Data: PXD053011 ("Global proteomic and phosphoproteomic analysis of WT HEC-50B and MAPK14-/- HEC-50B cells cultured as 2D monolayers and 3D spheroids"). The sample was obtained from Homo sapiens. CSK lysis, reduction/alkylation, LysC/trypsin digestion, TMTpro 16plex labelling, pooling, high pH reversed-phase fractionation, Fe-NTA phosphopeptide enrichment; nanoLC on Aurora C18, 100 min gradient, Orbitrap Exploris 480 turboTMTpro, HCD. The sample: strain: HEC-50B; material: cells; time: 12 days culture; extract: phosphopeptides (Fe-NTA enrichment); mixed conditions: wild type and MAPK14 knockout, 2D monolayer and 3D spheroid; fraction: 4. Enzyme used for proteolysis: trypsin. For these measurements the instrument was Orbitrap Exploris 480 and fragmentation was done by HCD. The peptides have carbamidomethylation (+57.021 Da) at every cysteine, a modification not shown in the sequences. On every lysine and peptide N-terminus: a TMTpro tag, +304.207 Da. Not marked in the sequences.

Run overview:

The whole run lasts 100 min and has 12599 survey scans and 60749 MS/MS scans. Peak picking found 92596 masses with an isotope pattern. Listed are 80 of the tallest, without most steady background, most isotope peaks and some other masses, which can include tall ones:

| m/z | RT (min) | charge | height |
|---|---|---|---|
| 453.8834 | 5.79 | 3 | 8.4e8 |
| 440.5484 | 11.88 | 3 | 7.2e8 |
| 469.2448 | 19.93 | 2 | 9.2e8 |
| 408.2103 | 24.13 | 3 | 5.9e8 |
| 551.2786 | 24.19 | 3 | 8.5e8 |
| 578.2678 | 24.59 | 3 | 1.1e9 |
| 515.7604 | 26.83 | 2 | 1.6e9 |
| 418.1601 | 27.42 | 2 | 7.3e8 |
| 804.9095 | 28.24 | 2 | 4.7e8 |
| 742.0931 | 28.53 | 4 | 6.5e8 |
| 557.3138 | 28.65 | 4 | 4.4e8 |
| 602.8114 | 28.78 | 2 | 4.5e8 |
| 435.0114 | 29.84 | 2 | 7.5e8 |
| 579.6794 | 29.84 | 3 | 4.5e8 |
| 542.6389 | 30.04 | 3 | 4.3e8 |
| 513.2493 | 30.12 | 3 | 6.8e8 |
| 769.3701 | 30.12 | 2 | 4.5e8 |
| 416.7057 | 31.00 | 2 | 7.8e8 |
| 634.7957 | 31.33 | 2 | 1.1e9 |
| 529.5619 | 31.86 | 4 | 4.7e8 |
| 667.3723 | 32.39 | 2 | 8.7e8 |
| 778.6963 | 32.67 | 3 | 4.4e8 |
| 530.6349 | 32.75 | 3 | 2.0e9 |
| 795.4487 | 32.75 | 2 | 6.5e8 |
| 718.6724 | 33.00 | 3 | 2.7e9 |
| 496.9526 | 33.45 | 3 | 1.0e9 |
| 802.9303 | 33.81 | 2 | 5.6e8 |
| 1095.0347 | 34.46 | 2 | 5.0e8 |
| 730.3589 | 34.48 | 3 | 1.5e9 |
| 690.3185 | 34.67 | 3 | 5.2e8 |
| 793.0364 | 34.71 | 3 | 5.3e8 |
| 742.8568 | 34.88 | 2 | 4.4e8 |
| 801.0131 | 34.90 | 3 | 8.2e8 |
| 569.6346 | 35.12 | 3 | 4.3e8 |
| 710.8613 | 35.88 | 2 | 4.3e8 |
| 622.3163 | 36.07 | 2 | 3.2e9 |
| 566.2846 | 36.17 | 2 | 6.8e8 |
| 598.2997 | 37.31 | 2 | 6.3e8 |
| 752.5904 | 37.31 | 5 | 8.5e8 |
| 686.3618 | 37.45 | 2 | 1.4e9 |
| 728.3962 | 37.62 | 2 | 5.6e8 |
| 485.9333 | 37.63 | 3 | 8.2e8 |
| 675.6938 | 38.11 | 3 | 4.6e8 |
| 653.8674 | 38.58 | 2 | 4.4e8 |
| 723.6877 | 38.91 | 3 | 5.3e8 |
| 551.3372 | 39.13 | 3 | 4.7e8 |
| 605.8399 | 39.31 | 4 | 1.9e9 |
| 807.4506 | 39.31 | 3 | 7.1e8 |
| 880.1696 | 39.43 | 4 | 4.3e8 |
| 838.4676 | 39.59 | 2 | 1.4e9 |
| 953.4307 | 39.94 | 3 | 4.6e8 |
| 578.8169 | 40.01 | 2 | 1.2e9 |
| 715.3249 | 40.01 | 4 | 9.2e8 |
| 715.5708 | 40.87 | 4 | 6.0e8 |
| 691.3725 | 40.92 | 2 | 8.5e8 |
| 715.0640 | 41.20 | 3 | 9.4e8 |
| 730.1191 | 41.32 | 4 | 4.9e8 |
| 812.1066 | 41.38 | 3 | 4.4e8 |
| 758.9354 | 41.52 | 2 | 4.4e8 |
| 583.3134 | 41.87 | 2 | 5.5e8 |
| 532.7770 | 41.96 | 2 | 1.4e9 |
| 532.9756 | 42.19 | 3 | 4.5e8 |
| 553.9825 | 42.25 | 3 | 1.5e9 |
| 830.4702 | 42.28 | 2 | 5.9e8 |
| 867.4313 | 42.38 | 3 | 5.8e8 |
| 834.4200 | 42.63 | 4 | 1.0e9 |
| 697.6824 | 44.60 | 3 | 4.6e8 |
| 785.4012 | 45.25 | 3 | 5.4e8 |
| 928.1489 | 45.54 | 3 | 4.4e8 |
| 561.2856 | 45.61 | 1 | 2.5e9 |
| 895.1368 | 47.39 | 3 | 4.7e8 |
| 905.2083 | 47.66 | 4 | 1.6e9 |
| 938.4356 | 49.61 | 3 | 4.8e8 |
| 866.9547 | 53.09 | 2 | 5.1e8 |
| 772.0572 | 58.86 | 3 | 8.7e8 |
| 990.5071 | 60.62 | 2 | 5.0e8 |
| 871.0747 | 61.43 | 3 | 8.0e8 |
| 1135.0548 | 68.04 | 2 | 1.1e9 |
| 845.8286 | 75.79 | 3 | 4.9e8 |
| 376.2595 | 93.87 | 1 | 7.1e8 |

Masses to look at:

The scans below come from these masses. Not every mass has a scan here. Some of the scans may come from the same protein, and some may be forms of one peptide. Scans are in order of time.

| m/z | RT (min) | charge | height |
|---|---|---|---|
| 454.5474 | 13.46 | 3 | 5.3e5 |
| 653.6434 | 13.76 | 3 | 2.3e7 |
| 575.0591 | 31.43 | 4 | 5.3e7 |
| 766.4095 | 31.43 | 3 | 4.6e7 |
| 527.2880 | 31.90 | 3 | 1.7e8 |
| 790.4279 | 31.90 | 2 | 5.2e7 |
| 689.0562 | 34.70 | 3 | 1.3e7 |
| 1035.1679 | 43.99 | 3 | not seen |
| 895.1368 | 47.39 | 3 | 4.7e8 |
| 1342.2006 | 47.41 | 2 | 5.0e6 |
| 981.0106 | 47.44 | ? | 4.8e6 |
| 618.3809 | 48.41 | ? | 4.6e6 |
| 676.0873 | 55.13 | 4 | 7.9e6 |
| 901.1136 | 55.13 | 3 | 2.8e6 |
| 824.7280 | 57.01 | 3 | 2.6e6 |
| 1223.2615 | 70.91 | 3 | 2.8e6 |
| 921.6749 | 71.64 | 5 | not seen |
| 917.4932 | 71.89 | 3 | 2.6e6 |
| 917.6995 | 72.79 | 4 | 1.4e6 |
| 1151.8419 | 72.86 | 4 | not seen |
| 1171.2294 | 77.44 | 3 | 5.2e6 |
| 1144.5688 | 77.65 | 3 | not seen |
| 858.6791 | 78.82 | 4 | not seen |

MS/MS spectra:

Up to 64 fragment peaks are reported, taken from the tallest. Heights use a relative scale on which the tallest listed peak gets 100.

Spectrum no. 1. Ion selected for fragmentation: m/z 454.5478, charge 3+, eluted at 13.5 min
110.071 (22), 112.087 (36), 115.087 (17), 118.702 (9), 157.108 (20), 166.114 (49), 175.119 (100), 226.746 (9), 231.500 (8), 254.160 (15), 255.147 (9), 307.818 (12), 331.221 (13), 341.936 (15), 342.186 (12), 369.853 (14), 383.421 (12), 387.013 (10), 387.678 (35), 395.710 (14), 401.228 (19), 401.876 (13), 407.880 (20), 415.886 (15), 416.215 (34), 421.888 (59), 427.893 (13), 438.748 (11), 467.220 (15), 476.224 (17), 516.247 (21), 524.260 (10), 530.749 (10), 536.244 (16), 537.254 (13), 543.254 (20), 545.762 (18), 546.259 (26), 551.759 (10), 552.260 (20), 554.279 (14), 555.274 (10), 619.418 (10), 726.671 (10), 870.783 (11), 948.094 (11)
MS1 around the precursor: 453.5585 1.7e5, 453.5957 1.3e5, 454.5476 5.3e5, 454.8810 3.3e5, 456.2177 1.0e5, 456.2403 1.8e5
Peak annotations: -
Peptide call: unidentified

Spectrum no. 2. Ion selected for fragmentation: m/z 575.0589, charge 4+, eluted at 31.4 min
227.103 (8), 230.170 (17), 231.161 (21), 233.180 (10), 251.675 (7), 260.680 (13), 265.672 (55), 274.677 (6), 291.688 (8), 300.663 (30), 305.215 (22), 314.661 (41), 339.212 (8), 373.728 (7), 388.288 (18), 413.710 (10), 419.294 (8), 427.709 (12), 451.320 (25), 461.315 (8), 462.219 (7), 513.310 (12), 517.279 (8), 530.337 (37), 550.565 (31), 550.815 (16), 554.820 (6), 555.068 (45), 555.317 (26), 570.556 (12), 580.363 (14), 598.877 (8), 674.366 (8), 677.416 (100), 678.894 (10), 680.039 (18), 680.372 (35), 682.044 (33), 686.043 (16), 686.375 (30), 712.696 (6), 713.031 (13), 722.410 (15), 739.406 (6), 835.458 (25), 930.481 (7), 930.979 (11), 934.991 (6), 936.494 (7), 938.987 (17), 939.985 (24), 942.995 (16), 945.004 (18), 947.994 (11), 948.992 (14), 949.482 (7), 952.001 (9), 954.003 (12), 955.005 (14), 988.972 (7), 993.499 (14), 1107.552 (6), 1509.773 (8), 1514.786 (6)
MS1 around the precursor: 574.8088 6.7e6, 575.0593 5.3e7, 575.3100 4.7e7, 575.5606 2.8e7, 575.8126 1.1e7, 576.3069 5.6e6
Peak annotations:
451.320 → y1 +K
580.363 → y2 +E
677.416 → y3 +P
339.212 → y3²⁺
598.877 → y5²⁺ +SK
678.894 → y6²⁺ +C
722.410 → y7²⁺ +S
835.458 → y9²⁺ +PE
461.315 → b1 +R
231.161 → b1²⁺
314.661 → b2²⁺ +S(ph)
427.709 → b4²⁺ +PE
530.337 → b2-H3PO4
265.672 → b2-H3PO4²⁺
462.219 → b5-H2O²⁺
550.565 → p-H3PO4⁴⁺
570.556 → p-H2O⁴⁺
680.372 → internal CSK
993.499 → internal PESCSK
305.215 → cleaved tag
550.815 → p-H3PO4⁴⁺ isotope
Peptide call: RS(ph)PESCSKPEK (99%)
From: Protein ENL (MLLT1, Q03111)

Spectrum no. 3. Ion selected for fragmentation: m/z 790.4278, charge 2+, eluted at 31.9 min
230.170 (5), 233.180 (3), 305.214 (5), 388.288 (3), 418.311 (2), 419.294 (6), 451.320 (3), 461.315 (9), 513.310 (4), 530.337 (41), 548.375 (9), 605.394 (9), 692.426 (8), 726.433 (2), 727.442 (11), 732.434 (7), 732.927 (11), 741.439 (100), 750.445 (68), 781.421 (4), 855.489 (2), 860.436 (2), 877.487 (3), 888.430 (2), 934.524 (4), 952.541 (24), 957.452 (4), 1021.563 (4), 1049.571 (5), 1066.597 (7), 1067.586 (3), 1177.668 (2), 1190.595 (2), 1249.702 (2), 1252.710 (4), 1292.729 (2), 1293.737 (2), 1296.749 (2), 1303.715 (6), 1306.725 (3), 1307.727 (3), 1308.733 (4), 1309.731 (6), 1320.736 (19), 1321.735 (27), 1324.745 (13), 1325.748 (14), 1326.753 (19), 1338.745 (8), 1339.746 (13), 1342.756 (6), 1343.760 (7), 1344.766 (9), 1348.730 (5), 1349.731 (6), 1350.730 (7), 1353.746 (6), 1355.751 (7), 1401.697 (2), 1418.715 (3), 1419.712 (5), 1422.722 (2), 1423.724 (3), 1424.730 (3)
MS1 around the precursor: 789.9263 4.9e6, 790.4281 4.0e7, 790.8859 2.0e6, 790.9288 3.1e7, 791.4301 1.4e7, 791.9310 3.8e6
Peak annotations:
451.320 → y1 +K
548.375 → y2 +P
605.394 → y3 +G
692.426 → y4 +S
855.489 → y5 +Y
952.541 → y6 +P
461.315 → b1 +R
888.430 → b4 +S(ph)PY
1021.563 → y7-H3PO4
530.337 → b2-H3PO4
877.487 → b5-H3PO4
957.452 → b5-H2O
860.436 → a4
741.439 → p-H3PO4²⁺
781.421 → p-H2O²⁺
305.214 → cleaved tag
Peptide call: RS(ph)PYSGPK (99%)
From: RNA-binding protein 39 (RBM39, Q14498)

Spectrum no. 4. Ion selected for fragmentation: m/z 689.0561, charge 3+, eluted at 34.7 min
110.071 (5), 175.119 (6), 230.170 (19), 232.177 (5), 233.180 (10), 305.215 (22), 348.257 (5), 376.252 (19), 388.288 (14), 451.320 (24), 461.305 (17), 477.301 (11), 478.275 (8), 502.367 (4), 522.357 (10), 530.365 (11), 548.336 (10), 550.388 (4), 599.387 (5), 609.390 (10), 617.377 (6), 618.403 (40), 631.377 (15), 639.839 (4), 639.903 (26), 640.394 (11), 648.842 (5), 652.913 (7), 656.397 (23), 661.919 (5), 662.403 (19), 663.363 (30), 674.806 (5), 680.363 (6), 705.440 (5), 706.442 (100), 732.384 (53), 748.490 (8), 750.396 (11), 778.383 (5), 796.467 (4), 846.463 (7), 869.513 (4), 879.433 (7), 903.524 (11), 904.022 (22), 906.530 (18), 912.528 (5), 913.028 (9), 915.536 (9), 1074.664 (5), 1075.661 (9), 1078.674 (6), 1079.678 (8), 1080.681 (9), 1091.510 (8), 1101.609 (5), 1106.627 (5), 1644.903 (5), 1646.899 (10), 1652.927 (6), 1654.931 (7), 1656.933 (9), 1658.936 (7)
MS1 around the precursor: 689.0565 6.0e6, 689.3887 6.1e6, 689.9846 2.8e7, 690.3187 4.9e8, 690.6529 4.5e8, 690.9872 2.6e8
Peak annotations:
451.320 → y1 +K
522.357 → y2 +A
609.390 → y3 +S
706.442 → y4 +P
618.403 → y6²⁺ +PK
376.252 → b1 +A
477.301 → b2 +T
548.336 → b3 +A
663.363 → b4 +D
680.363 → b7²⁺ +S(ph)PK
652.913 → y7-H3PO4²⁺
796.467 → y10-H3PO4²⁺
732.384 → b5-H3PO4
631.377 → b7-H3PO4²⁺
348.257 → a1
656.397 → p-H3PO4³⁺
502.367 → internal PK-CO
530.365 → internal PK
305.215 → cleaved tag
Peptide call: ATADS(ph)PKPSAK (99%)
From: Protein ENL (MLLT1, Q03111)

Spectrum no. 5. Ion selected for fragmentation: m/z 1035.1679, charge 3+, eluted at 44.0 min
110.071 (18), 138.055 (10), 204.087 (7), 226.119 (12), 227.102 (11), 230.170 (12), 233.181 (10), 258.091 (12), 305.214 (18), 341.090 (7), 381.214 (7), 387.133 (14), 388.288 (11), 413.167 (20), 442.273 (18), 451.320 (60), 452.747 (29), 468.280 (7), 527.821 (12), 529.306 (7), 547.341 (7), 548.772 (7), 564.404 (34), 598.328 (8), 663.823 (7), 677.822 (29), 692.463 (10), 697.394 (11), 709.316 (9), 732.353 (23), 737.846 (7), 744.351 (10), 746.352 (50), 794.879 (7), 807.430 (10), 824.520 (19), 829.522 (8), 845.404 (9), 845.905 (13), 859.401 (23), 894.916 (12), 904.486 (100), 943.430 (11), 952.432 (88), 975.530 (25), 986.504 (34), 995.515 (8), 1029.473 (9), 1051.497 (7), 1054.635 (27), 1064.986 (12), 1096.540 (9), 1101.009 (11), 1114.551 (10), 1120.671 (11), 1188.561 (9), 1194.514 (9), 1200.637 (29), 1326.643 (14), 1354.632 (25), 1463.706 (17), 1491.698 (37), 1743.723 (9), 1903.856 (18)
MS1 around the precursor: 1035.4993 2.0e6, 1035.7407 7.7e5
Peak annotations:
451.320 → y1 +K
564.404 → y2 +L
807.430 → y3 +Y(ph)
904.486 → y4 +P
452.747 → y4²⁺
975.530 → y5 +A
1200.637 → y8 +PGA
468.280 → b1 +Y
1354.632 → b8
677.822 → b8²⁺
1491.698 → b9 +H
746.352 → b9²⁺
794.879 → b10²⁺ +P
859.401 → b11²⁺ +E
894.916 → b12²⁺ +A
1903.856 → b13 +D
952.432 → b13²⁺
1029.473 → b15²⁺ +PG
1064.986 → b16²⁺ +A
737.846 → b9-NH3²⁺
943.430 → b13-H2O²⁺
1326.643 → a8
1463.706 → a9
226.119 → internal PGA
227.102 → internal PE
341.090 → internal PY(ph)
413.167 → internal PEAD
110.071 → H immonium
305.214 → cleaved tag
Peptide call: YCRPESQEHPEADPGAAPY(ph)LK (99%)
From: a variant or close relative of Signal transducer and activator of transcription 3 (STAT3, P40763)

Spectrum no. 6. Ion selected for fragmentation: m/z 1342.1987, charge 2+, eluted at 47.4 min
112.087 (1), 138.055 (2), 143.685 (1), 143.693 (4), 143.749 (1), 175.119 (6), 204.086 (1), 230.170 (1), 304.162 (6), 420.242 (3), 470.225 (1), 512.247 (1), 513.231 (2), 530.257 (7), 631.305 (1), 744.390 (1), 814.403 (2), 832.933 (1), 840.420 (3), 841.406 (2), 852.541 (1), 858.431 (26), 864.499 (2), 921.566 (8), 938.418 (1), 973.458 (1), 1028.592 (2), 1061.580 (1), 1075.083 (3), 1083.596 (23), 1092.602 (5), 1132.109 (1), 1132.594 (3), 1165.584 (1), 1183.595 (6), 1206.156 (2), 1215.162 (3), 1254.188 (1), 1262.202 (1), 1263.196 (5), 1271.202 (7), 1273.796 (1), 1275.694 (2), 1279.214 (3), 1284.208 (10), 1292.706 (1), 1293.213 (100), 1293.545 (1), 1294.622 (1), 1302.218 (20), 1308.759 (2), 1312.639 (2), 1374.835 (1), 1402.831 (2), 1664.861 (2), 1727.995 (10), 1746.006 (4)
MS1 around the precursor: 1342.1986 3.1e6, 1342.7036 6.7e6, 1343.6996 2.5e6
Peak annotations:
175.119 → y1 +R
304.162 → y2 +E
530.257 → y4 +PE
631.305 → y5 +T
744.390 → y6 +L
858.431 → y7 +N
973.458 → y8 +D
1183.595 → y10 +PI
1312.639 → y11 +E
1664.861 → y14 +PVR
832.933 → y14²⁺
1132.594 → y16²⁺ +KS(ph)
420.242 → b1 +D
852.541 → b2 +K
512.247 → y4-H2O
513.231 → y4-NH3
840.420 → y7-H2O
841.406 → y7-NH3
1165.584 → y10-H2O
1294.622 → y11-H2O
1083.596 → y16-H3PO4²⁺
921.566 → b3-H3PO4
1273.796 → b6-H3PO4
1402.831 → b7-H3PO4
1727.995 → b10-H3PO4
864.499 → b10-H3PO4²⁺
1028.592 → b13-H3PO4²⁺
1206.156 → b16-H3PO4²⁺
1293.213 → p-H3PO4²⁺
112.087 → R-NH3 immonium
Peptide call: DKS(ph)PVREPIDNLTPEER (99%)
From: RNA-binding protein 39 (RBM39, Q14498)

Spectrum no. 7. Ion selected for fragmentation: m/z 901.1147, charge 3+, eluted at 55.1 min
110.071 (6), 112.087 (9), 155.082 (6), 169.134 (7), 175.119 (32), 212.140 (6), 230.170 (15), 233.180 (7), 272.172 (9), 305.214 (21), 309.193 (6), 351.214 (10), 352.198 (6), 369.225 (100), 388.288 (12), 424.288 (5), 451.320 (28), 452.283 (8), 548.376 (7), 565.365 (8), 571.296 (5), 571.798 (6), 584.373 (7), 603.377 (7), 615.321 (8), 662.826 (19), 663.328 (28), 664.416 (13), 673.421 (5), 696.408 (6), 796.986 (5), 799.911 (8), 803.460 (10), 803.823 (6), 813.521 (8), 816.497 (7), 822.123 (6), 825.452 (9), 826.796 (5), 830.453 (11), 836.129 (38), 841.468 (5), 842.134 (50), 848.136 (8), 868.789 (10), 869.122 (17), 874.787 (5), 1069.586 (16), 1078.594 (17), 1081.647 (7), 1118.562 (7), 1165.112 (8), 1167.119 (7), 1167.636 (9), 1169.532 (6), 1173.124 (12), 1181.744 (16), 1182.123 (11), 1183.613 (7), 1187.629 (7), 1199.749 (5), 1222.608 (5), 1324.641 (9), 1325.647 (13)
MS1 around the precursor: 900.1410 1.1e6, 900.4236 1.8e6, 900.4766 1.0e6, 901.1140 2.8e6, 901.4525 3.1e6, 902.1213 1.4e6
Peak annotations:
175.119 → y1 +R
272.172 → y2 +P
369.225 → y3 +P
452.283 → b1 +F
565.365 → b2 +L
696.408 → b3 +M
825.452 → b4 +E
571.296 → b6²⁺ +CR
351.214 → y3-H2O
352.198 → y3-NH3
1181.744 → y8-H3PO4
1324.641 → b8-H3PO4
662.826 → b8-H3PO4²⁺
424.288 → a1
112.087 → R-NH3 immonium
305.214 → cleaved tag
571.798 → b6²⁺ isotope
663.328 → b8-H3PO4²⁺ isotope
1325.647 → b8-H3PO4 isotope
Peptide call: FLMECRNS(ph)PVTKT(ph)PPR (85%); or FLMECRNS(ph)PVT(ph)KTPPR (10%)
The peaks do not settle the modification site.
From: Eukaryotic translation initiation factor 4E-binding protein 1 (EIF4EBP1, Q13541)

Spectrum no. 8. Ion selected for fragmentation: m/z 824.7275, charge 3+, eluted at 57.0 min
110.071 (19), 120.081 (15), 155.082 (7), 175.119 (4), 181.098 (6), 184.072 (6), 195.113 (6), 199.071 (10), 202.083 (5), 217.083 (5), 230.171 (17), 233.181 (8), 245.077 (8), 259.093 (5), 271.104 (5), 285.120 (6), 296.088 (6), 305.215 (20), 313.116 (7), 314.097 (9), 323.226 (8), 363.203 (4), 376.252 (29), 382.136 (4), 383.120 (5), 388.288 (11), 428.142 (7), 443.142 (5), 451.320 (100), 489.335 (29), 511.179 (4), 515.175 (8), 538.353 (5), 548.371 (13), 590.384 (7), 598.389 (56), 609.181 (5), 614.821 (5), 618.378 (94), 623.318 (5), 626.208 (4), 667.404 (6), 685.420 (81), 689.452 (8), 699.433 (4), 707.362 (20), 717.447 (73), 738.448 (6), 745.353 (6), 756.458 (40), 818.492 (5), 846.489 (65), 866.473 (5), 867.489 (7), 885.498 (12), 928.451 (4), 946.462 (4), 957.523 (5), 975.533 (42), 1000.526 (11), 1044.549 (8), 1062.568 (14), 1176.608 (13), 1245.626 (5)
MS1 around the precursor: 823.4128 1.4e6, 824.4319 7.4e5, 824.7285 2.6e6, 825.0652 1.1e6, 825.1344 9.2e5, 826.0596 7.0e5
Peak annotations:
451.320 → y1 +K
598.389 → y2 +F
685.420 → y3 +S
756.458 → y4 +A
885.498 → y5 +E
1000.526 → y6 +D
376.252 → b1 +A
489.335 → b2 +L
618.378 → b3 +E
717.447 → b4 +V
846.489 → b5 +E
975.533 → b6 +E
1062.568 → b7 +S
1176.608 → b8 +N
667.404 → y3-H2O
738.448 → y4-H2O
867.489 → y5-H2O
699.433 → b4-H2O
957.523 → b6-H2O
1044.549 → b7-H2O
1245.626 → b9-H3PO4
590.384 → a3
689.452 → a4
818.492 → a5
184.072 → internal SN-H2O
199.071 → internal ES-H2O
202.083 → internal SN
217.083 → internal ES
245.077 → internal ED
259.093 → internal EE
120.081 → F immonium
305.215 → cleaved tag
Peptide call: ALEVEESNS(ph)EDEASFK (99%)
From: Protein ENL (MLLT1, Q03111)

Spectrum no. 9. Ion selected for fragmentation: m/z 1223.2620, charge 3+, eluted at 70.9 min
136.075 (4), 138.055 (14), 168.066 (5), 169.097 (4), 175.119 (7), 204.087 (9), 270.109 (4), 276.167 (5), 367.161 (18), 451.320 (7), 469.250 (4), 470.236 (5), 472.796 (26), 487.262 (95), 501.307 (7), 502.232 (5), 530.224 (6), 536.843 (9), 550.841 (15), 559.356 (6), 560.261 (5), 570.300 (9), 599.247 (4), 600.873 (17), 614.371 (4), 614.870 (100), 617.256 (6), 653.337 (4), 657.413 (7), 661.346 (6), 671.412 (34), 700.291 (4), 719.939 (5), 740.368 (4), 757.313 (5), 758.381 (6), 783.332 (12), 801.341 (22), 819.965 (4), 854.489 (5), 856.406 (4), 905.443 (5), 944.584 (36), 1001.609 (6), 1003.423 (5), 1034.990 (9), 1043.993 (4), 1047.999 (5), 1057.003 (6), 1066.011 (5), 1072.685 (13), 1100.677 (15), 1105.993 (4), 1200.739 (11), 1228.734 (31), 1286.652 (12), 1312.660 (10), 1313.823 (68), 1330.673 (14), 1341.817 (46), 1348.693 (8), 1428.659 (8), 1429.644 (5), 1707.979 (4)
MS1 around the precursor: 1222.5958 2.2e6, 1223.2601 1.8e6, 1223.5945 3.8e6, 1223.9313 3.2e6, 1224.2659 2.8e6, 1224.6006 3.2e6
Peak annotations:
175.119 → y1 +R
276.167 → y2 +T
487.262 → y5 +PGG
1003.423 → y9
1428.659 → y14
944.584 → b6
472.796 → b6²⁺
1001.609 → b7 +G
501.307 → b7²⁺
1100.677 → b8 +V
550.841 → b8²⁺
1228.734 → b9 +Q
614.870 → b9²⁺
1341.817 → b10 +L
671.412 → b10²⁺
719.939 → b11²⁺ +P
1707.979 → b14 +PGD
854.489 → b14²⁺
469.250 → y5-H2O
470.236 → y5-NH3
570.300 → y6-H3PO4
758.381 → y8-H3PO4
905.443 → y9-H3PO4
1330.673 → y14-H3PO4
1072.685 → a8
1200.739 → a9
1313.823 → a10
270.109 → internal PGD
367.161 → internal PPGD
530.224 → internal PPGDY
617.256 → internal PPGDYS
136.075 → Y immonium
Peptide call: RVVLGDGVQLPPGDYSTT(ph)PGGTLFSTT(ph)PGGTR (55%); or RVVLGDGVQLPPGDYS(ph)TTPGGTLFSTT(ph)PGGTR (15%); or RVVLGDGVQLPPGDYST(ph)TPGGTLFSTT(ph)PGGTR (10%); or RVVLGDGVQLPPGDY(ph)STTPGGTLFSTT(ph)PGGTR (5%)
The peaks do not settle the modification site.
From: Eukaryotic translation initiation factor 4E-binding protein 1 (EIF4EBP1, Q13541)

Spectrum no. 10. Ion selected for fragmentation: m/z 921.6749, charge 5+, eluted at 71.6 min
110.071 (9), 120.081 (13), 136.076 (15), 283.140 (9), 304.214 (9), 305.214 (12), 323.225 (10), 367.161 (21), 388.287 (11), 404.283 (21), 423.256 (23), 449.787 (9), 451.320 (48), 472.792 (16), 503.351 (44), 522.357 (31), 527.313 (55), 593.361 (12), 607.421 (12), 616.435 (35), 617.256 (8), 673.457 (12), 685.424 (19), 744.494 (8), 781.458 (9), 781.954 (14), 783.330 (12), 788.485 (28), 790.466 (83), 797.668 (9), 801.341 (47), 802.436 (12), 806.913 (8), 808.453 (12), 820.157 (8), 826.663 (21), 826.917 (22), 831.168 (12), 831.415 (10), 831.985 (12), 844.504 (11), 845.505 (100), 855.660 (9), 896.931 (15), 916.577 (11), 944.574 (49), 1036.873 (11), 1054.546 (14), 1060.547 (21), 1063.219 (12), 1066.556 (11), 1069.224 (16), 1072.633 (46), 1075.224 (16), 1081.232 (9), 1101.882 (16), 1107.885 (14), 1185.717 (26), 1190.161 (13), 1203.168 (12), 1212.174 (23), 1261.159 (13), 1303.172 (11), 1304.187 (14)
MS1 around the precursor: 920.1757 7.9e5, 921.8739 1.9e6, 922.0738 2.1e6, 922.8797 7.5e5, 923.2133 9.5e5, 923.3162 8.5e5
Peak annotations:
451.320 → y1 +K
607.421 → y2 +R
304.214 → y2²⁺
790.466 → y11²⁺
527.313 → y11³⁺
1261.159 → y20²⁺
404.283 → b1 +V
503.351 → b2 +V
616.435 → b3 +L
673.457 → b4 +G
788.485 → b5 +D
845.505 → b6 +G
944.574 → b7 +V
1072.633 → b8 +Q
1185.717 → b9 +L
781.458 → y11-H2O²⁺
781.954 → y11-NH3²⁺
831.985 → y12-H3PO4²⁺
1212.174 → y20-H3PO4²⁺
916.577 → a7
367.161 → internal PPGD
617.256 → internal PPGDYS
120.081 → F immonium
136.076 → Y immonium
305.214 → cleaved tag
Peptide call: VVLGDGVQLPPGDYSTT(ph)PGGTLFSTT(ph)PGGTRIIYDRK (55%); or VVLGDGVQLPPGDYS(ph)TTPGGTLFSTT(ph)PGGTRIIYDRK (15%); or VVLGDGVQLPPGDYST(ph)TPGGTLFSTT(ph)PGGTRIIYDRK (5%); or VVLGDGVQLPPGDY(ph)STTPGGTLFSTT(ph)PGGTRIIYDRK (5%)
The peaks do not settle the modification site.
From: Eukaryotic translation initiation factor 4E-binding protein 1 (EIF4EBP1, Q13541), if the peptide is right

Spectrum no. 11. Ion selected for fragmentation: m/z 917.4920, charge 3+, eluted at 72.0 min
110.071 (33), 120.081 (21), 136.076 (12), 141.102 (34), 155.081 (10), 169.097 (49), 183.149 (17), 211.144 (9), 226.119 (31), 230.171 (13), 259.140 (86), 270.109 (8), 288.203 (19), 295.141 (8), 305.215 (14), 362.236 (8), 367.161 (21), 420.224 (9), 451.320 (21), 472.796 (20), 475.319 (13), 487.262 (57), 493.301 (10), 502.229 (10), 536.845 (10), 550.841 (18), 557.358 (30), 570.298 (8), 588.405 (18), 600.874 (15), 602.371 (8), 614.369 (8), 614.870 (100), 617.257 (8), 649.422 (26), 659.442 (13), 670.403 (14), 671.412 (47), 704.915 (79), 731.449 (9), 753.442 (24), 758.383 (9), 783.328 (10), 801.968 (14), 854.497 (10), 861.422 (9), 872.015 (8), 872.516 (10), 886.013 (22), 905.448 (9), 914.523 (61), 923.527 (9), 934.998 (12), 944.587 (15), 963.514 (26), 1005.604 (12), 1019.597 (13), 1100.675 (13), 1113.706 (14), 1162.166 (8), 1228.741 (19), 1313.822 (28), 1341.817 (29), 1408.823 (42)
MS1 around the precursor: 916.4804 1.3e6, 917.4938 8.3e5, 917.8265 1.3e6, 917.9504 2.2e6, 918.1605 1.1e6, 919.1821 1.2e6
Peak annotations:
944.587 → b6
472.796 → b6²⁺
1100.675 → b8 +GV
550.841 → b8²⁺
1228.741 → b9 +Q
614.870 → b9²⁺
1341.817 → b10 +L
671.412 → b10²⁺
854.497 → b14²⁺
1313.822 → a10
270.109 → internal PGD
367.161 → internal PPGD
617.257 → internal PPGDYS
120.081 → F immonium
136.076 → Y immonium
305.215 → cleaved tag
Peptide call: RVVLGDGVQLPPGDYSTTPGGTLF (80%)
From: Eukaryotic translation initiation factor 4E-binding protein 1 (EIF4EBP1, Q13541), if the peptide is right

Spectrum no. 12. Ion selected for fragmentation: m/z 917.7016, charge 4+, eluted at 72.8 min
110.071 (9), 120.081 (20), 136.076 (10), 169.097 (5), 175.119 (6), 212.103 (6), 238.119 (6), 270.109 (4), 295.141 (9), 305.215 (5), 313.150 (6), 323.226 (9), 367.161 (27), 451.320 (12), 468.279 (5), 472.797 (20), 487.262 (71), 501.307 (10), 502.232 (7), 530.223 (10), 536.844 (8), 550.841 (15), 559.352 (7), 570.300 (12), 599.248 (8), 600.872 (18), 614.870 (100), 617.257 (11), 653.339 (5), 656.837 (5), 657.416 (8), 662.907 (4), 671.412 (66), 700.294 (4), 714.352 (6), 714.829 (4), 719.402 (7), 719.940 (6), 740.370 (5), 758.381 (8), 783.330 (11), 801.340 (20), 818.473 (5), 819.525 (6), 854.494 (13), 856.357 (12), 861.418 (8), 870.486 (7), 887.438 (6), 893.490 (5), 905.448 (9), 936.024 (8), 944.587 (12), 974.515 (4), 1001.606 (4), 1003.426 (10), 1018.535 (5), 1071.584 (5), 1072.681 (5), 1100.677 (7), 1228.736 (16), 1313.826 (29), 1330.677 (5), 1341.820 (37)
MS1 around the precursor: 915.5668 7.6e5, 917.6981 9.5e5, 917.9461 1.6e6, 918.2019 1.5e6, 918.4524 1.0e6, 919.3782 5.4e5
Peak annotations:
175.119 → y1 +R
487.262 → y5
856.357 → y8 +STT(ph)
1003.426 → y9 +F
714.829 → y14²⁺
944.587 → b6
472.797 → b6²⁺
1001.606 → b7 +G
501.307 → b7²⁺
1100.677 → b8 +V
550.841 → b8²⁺
1228.736 → b9 +Q
614.870 → b9²⁺
1341.820 → b10 +L
671.412 → b10²⁺
719.940 → b11²⁺ +P
854.494 → b14²⁺ +PGD
936.024 → b15²⁺ +Y
570.300 → y6-H3PO4
758.381 → y8-H3PO4
905.448 → y9-H3PO4
1018.535 → y10-H3PO4
1330.677 → y14-H3PO4
662.907 → b10-NH3²⁺
1071.584 → b18-H3PO4²⁺
1072.681 → a8
1313.826 → a10
212.103 → internal PGG
270.109 → internal PGD
313.150 → internal PGGT
367.161 → internal PPGD
530.223 → internal PPGDY
617.257 → internal PPGDYS
120.081 → F immonium
136.076 → Y immonium
305.215 → cleaved tag
Peptide call: RVVLGDGVQLPPGDYSTT(ph)PGGTLFSTT(ph)PGGTR (60%); or RVVLGDGVQLPPGDYS(ph)TTPGGTLFSTT(ph)PGGTR (15%); or RVVLGDGVQLPPGDYST(ph)TPGGTLFSTT(ph)PGGTR (10%)
The peaks do not settle the modification site.
From: Eukaryotic translation initiation factor 4E-binding protein 1 (EIF4EBP1, Q13541)

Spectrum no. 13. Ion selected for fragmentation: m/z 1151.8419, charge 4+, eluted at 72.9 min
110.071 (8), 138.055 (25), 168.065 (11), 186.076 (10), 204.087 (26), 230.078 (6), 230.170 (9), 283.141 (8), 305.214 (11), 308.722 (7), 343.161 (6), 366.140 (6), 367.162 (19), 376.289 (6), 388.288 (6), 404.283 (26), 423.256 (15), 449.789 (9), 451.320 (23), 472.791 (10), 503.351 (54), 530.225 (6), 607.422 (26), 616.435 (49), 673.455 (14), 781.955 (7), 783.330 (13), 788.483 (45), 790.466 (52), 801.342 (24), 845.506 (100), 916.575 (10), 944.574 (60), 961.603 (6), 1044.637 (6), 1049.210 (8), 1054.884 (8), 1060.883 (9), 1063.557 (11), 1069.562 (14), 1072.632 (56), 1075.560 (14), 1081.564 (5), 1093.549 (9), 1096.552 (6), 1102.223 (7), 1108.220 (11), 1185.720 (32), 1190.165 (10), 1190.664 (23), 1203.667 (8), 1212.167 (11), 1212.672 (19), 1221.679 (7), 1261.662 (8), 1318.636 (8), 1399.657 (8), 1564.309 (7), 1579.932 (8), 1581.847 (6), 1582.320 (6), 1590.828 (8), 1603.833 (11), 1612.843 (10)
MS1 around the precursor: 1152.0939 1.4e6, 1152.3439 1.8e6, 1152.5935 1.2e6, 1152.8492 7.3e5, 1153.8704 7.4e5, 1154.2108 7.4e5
Peak annotations:
451.320 → y1 +K
607.422 → y2 +R
1579.932 → y11
790.466 → y11²⁺
404.283 → b1 +V
503.351 → b2 +V
616.435 → b3 +L
673.455 → b4 +G
788.483 → b5 +D
845.506 → b6 +G
944.574 → b7 +V
1072.632 → b8 +Q
1185.720 → b9 +L
781.955 → y11-NH3²⁺
1212.167 → y20-H3PO4²⁺
376.289 → a1
916.575 → a7
1044.637 → a8
230.078 → internal GDG
343.161 → internal LGDG
367.162 → internal PPGD
530.225 → internal PPGDY
305.214 → cleaved tag
1212.672 → y20-H3PO4²⁺ isotope
Peptide call: VVLGDGVQLPPGDYSTT(ph)PGGTLFSTT(ph)PGGTRIIYDRK (25%); or VVLGDGVQLPPGDYSTT(ph)PGGTLFS(ph)TTPGGTRIIYDRK (10%); or VVLGDGVQLPPGDYS(ph)TTPGGTLFSTT(ph)PGGTRIIYDRK (10%); or VVLGDGVQLPPGDYSTT(ph)PGGT(ph)LFSTTPGGTRIIYDRK (5%)
The peaks do not settle the modification site.
From: Eukaryotic translation initiation factor 4E-binding protein 1 (EIF4EBP1, Q13541), if the peptide is right

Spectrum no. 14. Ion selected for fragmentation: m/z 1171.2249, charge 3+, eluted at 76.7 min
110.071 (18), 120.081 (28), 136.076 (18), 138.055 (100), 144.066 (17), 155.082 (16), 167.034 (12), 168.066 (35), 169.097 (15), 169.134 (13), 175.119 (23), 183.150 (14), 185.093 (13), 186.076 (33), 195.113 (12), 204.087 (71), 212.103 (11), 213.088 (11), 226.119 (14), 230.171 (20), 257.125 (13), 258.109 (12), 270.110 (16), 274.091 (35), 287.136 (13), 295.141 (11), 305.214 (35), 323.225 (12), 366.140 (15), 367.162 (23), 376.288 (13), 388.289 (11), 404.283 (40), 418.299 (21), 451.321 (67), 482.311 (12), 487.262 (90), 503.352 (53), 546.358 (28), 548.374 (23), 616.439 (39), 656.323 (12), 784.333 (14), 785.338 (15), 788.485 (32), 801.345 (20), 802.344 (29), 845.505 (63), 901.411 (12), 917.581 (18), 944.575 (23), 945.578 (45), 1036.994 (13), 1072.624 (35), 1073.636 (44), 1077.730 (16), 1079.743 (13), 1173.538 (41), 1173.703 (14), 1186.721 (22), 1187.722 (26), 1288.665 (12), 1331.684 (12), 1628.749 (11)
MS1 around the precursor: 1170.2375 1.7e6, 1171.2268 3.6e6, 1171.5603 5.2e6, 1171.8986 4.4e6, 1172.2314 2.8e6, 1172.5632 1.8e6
Peak annotations:
175.119 → y1 +R
487.262 → y5
404.283 → b1 +V
503.352 → b2 +V
616.439 → b3 +L
788.485 → b5 +GD
845.505 → b6 +G
944.575 → b7 +V
1072.624 → b8 +Q
376.288 → a1
212.103 → internal PGG
270.110 → internal PGD
367.162 → internal PPGD
120.081 → F immonium
136.076 → Y immonium
305.214 → cleaved tag
1073.636 → b8 isotope
Peptide call: VVLGDGVQLPPGDYSTTPGGTLFS(ph)TT(ph)PGGTR (20%); or VVLGDGVQLPPGDYSTTPGGTLFST(ph)T(ph)PGGTR (10%); or VVLGDGVQLPPGDYSTT(ph)PGGTLFS(ph)TTPGGTR (5%); or VVLGDGVQLPPGDYSTTPGGTLFS(ph)T(ph)TPGGTR (5%)
The peaks do not settle the modification site.
From: Eukaryotic translation initiation factor 4E-binding protein 1 (EIF4EBP1, Q13541), if the peptide is right

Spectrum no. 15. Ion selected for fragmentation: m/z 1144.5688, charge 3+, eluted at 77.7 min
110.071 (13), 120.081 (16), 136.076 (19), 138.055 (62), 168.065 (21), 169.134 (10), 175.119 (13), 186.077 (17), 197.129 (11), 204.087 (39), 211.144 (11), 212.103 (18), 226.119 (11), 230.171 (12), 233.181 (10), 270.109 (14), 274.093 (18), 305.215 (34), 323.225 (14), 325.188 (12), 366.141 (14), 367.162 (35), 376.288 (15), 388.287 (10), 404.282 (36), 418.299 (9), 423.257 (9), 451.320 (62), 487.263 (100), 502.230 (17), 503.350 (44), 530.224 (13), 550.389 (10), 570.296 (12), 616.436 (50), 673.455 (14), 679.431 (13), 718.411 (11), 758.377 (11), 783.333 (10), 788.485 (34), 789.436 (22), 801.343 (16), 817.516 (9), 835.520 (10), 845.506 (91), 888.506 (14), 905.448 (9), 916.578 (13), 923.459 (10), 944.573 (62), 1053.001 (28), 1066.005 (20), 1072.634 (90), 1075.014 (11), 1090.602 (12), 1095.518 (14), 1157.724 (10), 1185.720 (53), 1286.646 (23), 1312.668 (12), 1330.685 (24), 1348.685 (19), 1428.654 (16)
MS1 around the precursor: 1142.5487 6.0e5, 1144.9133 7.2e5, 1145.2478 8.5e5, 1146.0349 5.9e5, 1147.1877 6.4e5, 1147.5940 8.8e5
Peak annotations:
175.119 → y1 +R
487.263 → y5
1428.654 → y14
404.282 → b1 +V
503.350 → b2 +V
616.436 → b3 +L
673.455 → b4 +G
788.485 → b5 +D
845.506 → b6 +G
944.573 → b7 +V
1072.634 → b8 +Q
1185.720 → b9 +L
570.296 → y6-H3PO4
758.377 → y8-H3PO4
905.448 → y9-H3PO4
1330.685 → y14-H3PO4
1075.014 → y22-H3PO4²⁺
376.288 → a1
817.516 → a6
916.578 → a7
1157.724 → a9
211.144 → internal LP
212.103 → internal PGG
270.109 → internal PGD
367.162 → internal PPGD
530.224 → internal PPGDY
120.081 → F immonium
136.076 → Y immonium
305.215 → cleaved tag
Peptide call: VVLGDGVQLPPGDYSTTPGGTLFSTT(ph)PGGTR (80%); or VVLGDGVQLPPGDYSTTPGGTLFS(ph)TTPGGTR (5%)
The peaks do not settle the modification site.
From: Eukaryotic translation initiation factor 4E-binding protein 1 (EIF4EBP1, Q13541)

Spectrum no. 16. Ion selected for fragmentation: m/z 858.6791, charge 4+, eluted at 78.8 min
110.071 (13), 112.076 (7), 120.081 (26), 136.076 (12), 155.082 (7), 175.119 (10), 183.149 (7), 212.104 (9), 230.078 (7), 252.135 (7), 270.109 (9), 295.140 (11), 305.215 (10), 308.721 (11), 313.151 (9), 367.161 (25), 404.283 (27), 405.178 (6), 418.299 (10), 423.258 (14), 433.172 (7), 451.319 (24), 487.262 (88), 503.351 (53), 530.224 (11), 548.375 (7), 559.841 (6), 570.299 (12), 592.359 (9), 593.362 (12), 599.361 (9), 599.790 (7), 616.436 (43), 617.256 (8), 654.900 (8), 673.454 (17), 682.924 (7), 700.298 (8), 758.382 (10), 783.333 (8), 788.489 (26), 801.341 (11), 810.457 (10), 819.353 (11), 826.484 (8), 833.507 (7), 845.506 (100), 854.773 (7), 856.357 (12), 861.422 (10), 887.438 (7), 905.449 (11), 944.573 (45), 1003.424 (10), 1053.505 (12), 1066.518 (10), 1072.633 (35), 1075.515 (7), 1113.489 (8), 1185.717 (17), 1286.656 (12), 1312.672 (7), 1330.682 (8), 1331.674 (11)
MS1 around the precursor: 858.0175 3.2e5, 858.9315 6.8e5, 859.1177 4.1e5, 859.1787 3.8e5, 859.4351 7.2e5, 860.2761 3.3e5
Peak annotations:
175.119 → y1 +R
487.262 → y5
856.357 → y8 +STT(ph)
1003.424 → y9 +F
404.283 → b1 +V
503.351 → b2 +V
616.436 → b3 +L
673.454 → b4 +G
788.489 → b5 +D
845.506 → b6 +G
944.573 → b7 +V
1072.633 → b8 +Q
1185.717 → b9 +L
570.299 → y6-H3PO4
758.382 → y8-H3PO4
905.449 → y9-H3PO4
1330.682 → y14-H3PO4
155.082 → internal PG
212.104 → internal PGG
230.078 → internal GDG
252.135 → internal PPG
270.109 → internal PGD
313.151 → internal TPGG
367.161 → internal PPGD
433.172 → internal PGDY
530.224 → internal PPGDY
617.256 → internal PPGDYS
120.081 → F immonium
136.076 → Y immonium
305.215 → cleaved tag
Peptide call: VVLGDGVQLPPGDYSTTPGGTLFSTT(ph)PGGTR (95%)
From: Eukaryotic translation initiation factor 4E-binding protein 1 (EIF4EBP1, Q13541)

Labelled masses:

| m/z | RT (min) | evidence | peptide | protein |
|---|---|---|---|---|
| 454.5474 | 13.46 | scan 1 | unlabelled | - |
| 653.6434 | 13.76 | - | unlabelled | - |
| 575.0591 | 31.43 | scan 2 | RS(ph)PESCSKPEK | MLLT1 |
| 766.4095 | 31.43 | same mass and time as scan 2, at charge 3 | RS(ph)PESCSKPEK | MLLT1 |
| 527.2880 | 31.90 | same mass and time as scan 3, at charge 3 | RS(ph)PYSGPK | RBM39 |
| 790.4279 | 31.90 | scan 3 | RS(ph)PYSGPK | RBM39 |
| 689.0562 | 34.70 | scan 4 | ATADS(ph)PKPSAK | MLLT1 |
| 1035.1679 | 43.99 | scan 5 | YCRPESQEHPEADPGAAPY(ph)LK | a variant or close relative of STAT3 |
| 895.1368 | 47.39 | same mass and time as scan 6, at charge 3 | DKS(ph)PVREPIDNLTPEER | RBM39 |
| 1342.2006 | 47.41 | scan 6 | DKS(ph)PVREPIDNLTPEER | RBM39 |
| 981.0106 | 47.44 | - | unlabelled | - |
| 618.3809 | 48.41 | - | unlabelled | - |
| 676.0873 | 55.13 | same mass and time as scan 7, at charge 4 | FLMECRNS(ph)PVTKT(ph)PPR (site uncertain) | EIF4EBP1 |
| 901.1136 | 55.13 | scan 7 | FLMECRNS(ph)PVTKT(ph)PPR (site uncertain) | EIF4EBP1 |
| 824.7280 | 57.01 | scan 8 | ALEVEESNS(ph)EDEASFK | MLLT1 |
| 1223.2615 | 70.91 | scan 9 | RVVLGDGVQLPPGDYSTT(ph)PGGTLFSTT(ph)PGGTR (site uncertain) | EIF4EBP1 |
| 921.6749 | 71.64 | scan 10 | VVLGDGVQLPPGDYSTT(ph)PGGTLFSTT(ph)PGGTRIIYDRK (uncertain) | EIF4EBP1, if the peptide is right |
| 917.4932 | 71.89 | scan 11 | RVVLGDGVQLPPGDYSTTPGGTLF (uncertain) | EIF4EBP1, if the peptide is right |
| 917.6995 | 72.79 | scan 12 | RVVLGDGVQLPPGDYSTT(ph)PGGTLFSTT(ph)PGGTR (site uncertain) | EIF4EBP1 |
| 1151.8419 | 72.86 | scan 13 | VVLGDGVQLPPGDYSTT(ph)PGGTLFSTT(ph)PGGTRIIYDRK (only a guess) | EIF4EBP1, if the peptide is right |
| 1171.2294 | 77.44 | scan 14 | VVLGDGVQLPPGDYSTTPGGTLFS(ph)TT(ph)PGGTR (only a guess) | EIF4EBP1, if the peptide is right |
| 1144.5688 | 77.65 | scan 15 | VVLGDGVQLPPGDYSTTPGGTLFSTT(ph)PGGTR (site uncertain) | EIF4EBP1 |
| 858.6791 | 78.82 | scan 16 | VVLGDGVQLPPGDYSTTPGGTLFSTT(ph)PGGTR | EIF4EBP1 |

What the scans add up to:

- Scans 2, 4 and 8: 3 peptides of Protein ENL (MLLT1, Q03111). These scans cover residues 288-298, 353-368 and 474-484 of its 559 residues.
- Scans 3 and 6: 2 peptides of RNA-binding protein 39 (RBM39, Q14498). These scans cover residues 96-103 and 134-150 of its 530 residues.
- Scans 7, 9, 12, 15 and 16: 3 peptides of Eukaryotic translation initiation factor 4E-binding protein 1 (EIF4EBP1, Q13541). These scans cover residues 20-51 and 58-73 of its 118 residues. Scans 10, 11, 13 and 14 may belong here too.